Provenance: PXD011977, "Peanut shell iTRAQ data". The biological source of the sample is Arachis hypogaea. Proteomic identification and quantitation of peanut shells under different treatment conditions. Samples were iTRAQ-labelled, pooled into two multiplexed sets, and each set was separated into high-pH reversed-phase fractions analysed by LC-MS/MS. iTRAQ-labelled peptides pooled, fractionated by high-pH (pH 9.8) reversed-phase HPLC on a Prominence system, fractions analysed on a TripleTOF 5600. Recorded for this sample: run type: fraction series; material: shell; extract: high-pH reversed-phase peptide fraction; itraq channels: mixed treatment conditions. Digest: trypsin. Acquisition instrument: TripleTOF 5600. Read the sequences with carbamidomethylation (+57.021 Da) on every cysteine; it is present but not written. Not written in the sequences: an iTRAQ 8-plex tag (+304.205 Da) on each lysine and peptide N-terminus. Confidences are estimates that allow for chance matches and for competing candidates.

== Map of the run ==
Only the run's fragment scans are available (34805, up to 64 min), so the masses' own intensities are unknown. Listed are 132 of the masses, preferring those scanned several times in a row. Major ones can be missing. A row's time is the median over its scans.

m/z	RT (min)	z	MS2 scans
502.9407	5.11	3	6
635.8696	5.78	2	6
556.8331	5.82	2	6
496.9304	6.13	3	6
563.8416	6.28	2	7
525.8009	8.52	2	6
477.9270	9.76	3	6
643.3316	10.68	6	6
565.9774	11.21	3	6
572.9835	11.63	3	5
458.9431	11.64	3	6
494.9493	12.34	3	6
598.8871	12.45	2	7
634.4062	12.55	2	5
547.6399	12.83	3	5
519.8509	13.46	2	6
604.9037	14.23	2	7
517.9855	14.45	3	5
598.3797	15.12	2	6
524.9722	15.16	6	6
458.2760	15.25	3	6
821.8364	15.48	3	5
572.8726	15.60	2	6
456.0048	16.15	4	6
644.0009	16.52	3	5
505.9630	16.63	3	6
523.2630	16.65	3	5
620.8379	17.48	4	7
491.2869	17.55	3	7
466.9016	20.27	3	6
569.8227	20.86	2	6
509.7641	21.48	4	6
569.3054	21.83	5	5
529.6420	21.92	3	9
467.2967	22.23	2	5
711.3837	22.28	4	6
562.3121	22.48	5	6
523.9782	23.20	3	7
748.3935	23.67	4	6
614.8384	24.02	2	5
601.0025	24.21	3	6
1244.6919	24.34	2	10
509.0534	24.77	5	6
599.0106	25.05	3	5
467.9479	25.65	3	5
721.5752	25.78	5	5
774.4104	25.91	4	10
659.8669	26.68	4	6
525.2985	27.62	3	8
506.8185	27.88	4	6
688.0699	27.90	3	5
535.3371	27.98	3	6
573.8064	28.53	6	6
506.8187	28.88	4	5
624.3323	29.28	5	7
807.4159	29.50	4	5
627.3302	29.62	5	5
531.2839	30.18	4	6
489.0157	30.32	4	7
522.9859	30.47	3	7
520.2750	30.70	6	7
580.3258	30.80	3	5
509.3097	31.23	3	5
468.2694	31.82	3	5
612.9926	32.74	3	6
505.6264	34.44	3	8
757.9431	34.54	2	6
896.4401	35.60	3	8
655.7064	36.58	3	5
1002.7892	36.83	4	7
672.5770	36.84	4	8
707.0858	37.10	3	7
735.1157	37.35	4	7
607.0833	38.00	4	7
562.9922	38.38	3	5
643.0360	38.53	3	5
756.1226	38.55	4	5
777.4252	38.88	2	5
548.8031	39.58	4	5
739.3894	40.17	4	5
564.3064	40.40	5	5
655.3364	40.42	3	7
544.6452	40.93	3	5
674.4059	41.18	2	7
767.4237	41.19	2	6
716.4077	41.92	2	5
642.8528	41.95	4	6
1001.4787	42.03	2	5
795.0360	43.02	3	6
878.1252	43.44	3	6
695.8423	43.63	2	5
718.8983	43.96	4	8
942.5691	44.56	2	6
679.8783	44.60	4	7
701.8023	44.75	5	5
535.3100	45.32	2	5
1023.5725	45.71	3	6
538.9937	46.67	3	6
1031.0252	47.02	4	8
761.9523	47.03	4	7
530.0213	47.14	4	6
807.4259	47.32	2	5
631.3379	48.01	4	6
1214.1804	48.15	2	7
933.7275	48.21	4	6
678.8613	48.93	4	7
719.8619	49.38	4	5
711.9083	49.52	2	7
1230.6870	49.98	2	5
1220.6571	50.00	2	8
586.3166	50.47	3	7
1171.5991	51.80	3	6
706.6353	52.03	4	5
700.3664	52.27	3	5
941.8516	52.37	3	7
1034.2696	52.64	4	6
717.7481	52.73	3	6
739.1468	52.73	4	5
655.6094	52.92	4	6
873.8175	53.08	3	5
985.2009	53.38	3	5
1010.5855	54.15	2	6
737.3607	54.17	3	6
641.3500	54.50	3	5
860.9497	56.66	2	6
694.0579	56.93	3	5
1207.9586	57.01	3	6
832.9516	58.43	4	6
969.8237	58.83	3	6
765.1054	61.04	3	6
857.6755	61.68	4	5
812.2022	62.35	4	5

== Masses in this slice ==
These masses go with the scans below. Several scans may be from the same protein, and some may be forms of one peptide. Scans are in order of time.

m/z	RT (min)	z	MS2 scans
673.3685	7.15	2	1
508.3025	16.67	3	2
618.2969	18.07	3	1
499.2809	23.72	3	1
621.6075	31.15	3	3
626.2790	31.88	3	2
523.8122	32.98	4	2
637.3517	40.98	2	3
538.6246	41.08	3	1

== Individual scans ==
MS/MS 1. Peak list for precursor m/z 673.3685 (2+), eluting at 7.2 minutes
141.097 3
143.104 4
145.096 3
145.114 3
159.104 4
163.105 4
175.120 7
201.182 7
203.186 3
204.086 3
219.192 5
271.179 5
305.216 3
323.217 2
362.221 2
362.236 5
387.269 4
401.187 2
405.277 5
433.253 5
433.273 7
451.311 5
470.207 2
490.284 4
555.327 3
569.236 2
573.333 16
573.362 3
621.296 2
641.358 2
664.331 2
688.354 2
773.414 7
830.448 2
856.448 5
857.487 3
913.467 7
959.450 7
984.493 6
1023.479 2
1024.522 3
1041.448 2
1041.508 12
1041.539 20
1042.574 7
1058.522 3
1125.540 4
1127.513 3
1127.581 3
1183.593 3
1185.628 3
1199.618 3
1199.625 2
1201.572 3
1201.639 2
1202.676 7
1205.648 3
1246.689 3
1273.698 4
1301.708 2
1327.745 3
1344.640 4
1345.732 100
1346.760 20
Candidate: GAGPADGEVIR
Reliability: 0.99
Other possibilities: n/a
Peaks accounted for: 175.120 y1, 271.179 y2-NH3, 362.236 b1, 387.269 y3, 405.277 a2, 433.273 b2, 490.284 b3, 555.327 y5-H2O, 573.333 y5, 688.354 y6, 773.414 b6, 856.448 y8, 913.467 y9, 959.450 b8, 984.493 y10, 1058.522 b9, 1345.732 precursor

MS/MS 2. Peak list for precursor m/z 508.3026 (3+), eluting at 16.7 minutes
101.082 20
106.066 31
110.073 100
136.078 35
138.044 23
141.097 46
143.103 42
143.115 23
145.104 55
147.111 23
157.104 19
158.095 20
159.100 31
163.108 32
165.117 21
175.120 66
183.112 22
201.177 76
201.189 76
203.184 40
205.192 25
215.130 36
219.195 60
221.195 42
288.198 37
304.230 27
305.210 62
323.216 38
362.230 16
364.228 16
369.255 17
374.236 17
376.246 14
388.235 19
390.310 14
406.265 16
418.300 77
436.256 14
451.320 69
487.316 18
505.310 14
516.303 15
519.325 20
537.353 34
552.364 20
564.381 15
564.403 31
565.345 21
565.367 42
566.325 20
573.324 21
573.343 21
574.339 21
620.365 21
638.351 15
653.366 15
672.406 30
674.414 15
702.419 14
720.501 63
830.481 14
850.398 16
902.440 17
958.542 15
Candidate: IFHQELK
Reliability: 0.85
Other possibilities: n/a
Peaks accounted for: 110.073 imm(H), 418.300 b1, 451.320 y1, 564.403 y2, 565.367 b2, 702.419 b3, 830.481 b4

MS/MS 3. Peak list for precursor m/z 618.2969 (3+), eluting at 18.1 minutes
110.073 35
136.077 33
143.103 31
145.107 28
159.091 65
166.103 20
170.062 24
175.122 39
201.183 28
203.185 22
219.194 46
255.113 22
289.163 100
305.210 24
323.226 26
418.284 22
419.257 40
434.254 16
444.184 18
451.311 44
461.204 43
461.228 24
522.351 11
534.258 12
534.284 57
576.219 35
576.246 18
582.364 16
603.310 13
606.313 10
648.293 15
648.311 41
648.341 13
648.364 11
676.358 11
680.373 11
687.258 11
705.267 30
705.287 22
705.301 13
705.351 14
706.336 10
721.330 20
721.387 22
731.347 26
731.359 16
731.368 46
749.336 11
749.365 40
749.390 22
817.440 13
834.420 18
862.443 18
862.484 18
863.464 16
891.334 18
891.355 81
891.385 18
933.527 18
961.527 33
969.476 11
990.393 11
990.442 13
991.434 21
Candidate: NDNTLVWEDGDNR via the M+1 peak
Reliability: 0.99
Other possibilities: n/a
Peaks accounted for: 159.091 imm(W), 175.122 y1, 289.163 y2, 419.257 b1, 444.184 y4-NH3, 461.204 y4, 534.284 b2, 576.246 y5, 687.258 y6-H2O, 705.287 y6, 731.359 b4-H2O, 749.365 b4, 862.443 b5, 891.355 y7, 933.527 a6, 961.527 b6, 990.442 y8

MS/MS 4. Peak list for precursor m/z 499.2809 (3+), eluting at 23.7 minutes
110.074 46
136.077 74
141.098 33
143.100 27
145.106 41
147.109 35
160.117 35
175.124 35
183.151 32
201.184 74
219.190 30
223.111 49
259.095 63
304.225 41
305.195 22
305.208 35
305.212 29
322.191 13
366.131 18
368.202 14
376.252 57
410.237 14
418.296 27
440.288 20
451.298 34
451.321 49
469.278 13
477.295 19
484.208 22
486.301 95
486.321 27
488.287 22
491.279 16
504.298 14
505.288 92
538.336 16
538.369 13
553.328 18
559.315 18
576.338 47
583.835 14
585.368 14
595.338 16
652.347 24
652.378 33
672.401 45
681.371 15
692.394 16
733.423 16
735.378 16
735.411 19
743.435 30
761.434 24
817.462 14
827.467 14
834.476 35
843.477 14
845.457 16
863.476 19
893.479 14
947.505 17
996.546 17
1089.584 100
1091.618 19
Candidate: AEFTASVPLTR
Reliability: 0.99
Other possibilities: n/a
Peaks accounted for: 305.212 tag ion, 376.252 b1, 469.278 y4-NH3, 477.295 a2, 486.301 y4, 505.288 b2, 585.368 y5, 672.401 y6, 743.435 y7, 827.467 y8-NH3, 1089.584 b8-H2O

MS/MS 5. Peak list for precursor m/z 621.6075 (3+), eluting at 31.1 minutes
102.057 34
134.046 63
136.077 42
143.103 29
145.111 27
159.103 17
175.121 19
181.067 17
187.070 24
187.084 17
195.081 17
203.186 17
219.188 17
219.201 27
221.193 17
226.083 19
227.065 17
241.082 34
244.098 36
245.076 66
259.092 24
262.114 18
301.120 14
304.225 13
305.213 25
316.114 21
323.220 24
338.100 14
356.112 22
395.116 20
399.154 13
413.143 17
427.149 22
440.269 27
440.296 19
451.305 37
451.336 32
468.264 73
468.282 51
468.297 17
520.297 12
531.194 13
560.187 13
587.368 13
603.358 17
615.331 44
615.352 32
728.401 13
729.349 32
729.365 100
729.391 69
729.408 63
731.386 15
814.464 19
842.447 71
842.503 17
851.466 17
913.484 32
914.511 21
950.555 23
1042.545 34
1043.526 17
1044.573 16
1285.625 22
Candidate: YFNIAENEGEEED
Reliability: 0.99
Other possibilities: n/a
Peaks accounted for: 102.057 imm(E), 134.046 y1, 136.077 imm(Y), 245.076 y2-H2O, 305.213 tag ion, 316.114 EGE internal, 468.282 b1, 560.187 y5-H2O, 615.352 b2, 729.391 b3, 1042.545 b6, 1285.625 b8

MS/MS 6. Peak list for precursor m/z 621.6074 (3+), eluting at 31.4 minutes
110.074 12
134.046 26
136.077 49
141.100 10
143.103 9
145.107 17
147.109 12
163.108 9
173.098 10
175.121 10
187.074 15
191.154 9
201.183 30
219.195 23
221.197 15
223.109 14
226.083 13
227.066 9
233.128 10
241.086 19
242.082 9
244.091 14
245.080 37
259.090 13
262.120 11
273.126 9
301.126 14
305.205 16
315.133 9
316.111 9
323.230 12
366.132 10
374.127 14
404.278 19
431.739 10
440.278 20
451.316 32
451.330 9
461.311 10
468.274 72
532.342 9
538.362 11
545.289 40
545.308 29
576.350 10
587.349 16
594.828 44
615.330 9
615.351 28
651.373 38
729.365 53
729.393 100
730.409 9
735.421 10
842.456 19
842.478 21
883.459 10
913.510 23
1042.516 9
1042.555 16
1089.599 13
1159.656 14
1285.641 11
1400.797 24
Same precursor as scan 5 and at about the same time. Recurring here: that scan's b1, b2, b3, b6, b8 and y1.
Candidate: YFNIAENEGEEED
Reliability: 0.99
Other possibilities: n/a
Peaks accounted for: 134.046 y1, 136.077 imm(Y), 245.080 y2-H2O, 315.133 AEN internal, 374.127 y3-H2O, 440.278 a1, 468.274 b1, 587.349 a2, 615.351 b2, 729.393 b3, 842.478 b4, 913.510 b5, 1042.555 b6, 1285.641 b8

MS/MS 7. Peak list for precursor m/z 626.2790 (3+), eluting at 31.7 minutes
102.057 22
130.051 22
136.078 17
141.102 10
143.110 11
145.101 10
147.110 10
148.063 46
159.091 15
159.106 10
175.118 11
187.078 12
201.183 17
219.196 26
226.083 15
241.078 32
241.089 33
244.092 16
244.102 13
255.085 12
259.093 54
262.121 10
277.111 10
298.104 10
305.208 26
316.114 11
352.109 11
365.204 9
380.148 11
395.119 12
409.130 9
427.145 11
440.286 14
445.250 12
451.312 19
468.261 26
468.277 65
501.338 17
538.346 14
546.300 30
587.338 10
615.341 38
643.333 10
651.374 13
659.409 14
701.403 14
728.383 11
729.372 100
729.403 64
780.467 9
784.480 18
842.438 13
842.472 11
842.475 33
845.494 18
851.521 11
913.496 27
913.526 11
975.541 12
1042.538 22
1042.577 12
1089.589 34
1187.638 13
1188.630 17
Candidate: YFNIAENEGEEEE
Reliability: 0.99
Other possibilities: n/a
Peaks accounted for: 130.051 y1-H2O, 136.078 imm(Y), 148.063 y1, 259.093 y2-H2O, 298.104 EGE-H2O internal, 316.114 EGE internal, 440.286 a1, 468.277 b1, 615.341 b2, 701.403 a3, 842.472 b4, 913.496 b5, 1042.538 b6

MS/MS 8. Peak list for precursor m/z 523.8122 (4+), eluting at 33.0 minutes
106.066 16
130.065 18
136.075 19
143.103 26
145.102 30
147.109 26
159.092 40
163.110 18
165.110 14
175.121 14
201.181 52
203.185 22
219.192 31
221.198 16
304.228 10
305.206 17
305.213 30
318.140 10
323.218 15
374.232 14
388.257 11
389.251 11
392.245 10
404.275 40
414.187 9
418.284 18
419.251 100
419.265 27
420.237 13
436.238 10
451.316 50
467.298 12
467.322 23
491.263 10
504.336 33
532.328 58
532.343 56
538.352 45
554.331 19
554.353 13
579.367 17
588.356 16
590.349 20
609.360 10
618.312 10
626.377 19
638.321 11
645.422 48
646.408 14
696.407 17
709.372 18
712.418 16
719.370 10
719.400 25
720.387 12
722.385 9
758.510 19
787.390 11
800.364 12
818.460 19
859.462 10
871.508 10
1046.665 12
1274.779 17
Candidate: VWEVVEYKK
Reliability: 0.95
Other possibilities: n/a
Peaks accounted for: 136.075 imm(Y), 159.092 imm(W), 305.206 tag ion, 404.275 b1, 451.316 y1, 588.356 y4++, 590.349 b2, 719.400 b3, 818.460 b4, 1046.665 y3, 1274.779 y5

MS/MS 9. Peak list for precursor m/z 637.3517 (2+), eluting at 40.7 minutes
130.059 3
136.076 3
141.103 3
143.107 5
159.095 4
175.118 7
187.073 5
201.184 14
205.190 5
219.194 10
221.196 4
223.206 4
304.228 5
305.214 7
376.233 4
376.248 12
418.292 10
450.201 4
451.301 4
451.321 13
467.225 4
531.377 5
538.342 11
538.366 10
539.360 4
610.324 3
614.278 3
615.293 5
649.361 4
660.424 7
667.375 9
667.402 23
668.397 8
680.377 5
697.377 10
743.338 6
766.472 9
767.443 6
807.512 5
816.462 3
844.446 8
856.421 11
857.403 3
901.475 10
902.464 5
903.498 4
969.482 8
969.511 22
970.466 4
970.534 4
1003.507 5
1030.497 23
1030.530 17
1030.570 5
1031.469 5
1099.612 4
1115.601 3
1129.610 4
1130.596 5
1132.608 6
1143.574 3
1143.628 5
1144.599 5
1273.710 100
Candidate: LLEFYER
Reliability: 0.90
Other possibilities: n/a
Peaks accounted for: 136.076 imm(Y), 175.118 y1, 305.214 tag ion, 418.292 b1, 450.201 y3-NH3, 467.225 y3, 531.377 b2, 660.424 b3, 743.338 y5, 856.421 y6, 1099.612 b6, 1273.710 precursor

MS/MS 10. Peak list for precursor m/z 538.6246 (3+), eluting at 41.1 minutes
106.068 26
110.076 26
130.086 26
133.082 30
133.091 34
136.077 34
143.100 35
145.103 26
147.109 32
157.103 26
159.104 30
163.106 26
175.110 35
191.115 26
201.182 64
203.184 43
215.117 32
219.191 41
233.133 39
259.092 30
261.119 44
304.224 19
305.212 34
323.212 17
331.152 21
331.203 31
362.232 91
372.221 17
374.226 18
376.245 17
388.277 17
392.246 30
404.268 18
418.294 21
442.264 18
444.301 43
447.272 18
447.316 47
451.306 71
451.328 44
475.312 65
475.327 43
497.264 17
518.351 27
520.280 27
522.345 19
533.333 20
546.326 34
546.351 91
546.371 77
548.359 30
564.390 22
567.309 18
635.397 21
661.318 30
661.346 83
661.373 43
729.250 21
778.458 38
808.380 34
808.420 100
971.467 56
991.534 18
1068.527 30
Candidate: GLAPYFGCIVGR
Reliability: 0.99
Other possibilities: n/a
Peaks accounted for: 136.077 imm(Y), 215.117 y2-NH3, 305.212 tag ion, 331.203 y3, 362.232 b1, 444.301 y4, 447.316 a2, 475.312 b2, 518.351 a3, 546.351 b3, 661.346 y6, 808.420 y7, 971.467 y8, 1068.527 y9

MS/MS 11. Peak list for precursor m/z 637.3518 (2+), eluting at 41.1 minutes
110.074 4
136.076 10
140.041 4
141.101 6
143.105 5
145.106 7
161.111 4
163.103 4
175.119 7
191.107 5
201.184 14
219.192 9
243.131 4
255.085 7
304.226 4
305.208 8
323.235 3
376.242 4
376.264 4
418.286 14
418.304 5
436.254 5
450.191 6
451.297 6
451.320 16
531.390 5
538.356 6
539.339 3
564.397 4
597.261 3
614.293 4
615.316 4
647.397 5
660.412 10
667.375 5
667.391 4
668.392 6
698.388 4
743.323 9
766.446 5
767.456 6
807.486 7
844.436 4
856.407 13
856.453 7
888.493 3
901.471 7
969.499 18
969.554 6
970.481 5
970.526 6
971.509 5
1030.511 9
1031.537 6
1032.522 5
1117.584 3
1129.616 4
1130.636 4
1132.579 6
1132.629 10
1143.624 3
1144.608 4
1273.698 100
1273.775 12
Same precursor as scan 9 and at about the same time. Shared peaks include that scan's b3, y1, y5 and y6.
Candidate: LLEFYER
Reliability: 0.90
Other possibilities: n/a
Peaks accounted for: 136.076 imm(Y), 175.119 y1, 418.304 b1, 450.191 y3-NH3, 531.390 b2, 597.261 y4-NH3, 614.293 y4, 660.412 b3, 743.323 y5, 807.486 b4, 856.407 y6, 1273.698 precursor

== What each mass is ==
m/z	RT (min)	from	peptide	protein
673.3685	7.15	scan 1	GAGPADGEVIR	CBM20 domain-containing protein (A0A444XTP1)
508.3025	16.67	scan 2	IFHQELK	CBM20 domain-containing protein (A0A444XTP1)
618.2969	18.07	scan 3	NDNTLVWEDGDNR via the M+1 peak	CBM20 domain-containing protein (A0A444XTP1)
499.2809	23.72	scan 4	AEFTASVPLTR	CBM20 domain-containing protein (A0A444XTP1)
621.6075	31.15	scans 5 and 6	YFNIAENEGEEED	60S ribosomal protein (A0A444YJU5)
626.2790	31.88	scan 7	YFNIAENEGEEEE	a variant or close relative of 60S ribosomal protein (A0A444YJU5)
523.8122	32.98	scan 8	VWEVVEYKK	Aldose 1-epimerase (A0A445D1Z9)
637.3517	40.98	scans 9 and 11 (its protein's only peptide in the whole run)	LLEFYER	nad7 (rests on one peptide)
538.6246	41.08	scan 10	GLAPYFGCIVGR	Aldose 1-epimerase (A0A445D1Z9)

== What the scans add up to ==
- Scans 1, 2, 3 and 4: 4 peptides of CBM20 domain-containing protein (Ahy_B09g099418, A0A444XTP1). These scans cover residues 145-157, 363-373, 435-441 and 1152-1162 of its 1222 residues.
- Scans 5, 6 and 7: 2 peptides of 60S ribosomal protein (Ahy_A06g027370, A0A444YJU5) or of its close relatives.
- Scans 8 and 10: 2 peptides of Aldose 1-epimerase (Ahy_A05g022821, A0A445D1Z9). These scans cover residues 57-68 and 107-115 of its 339 residues.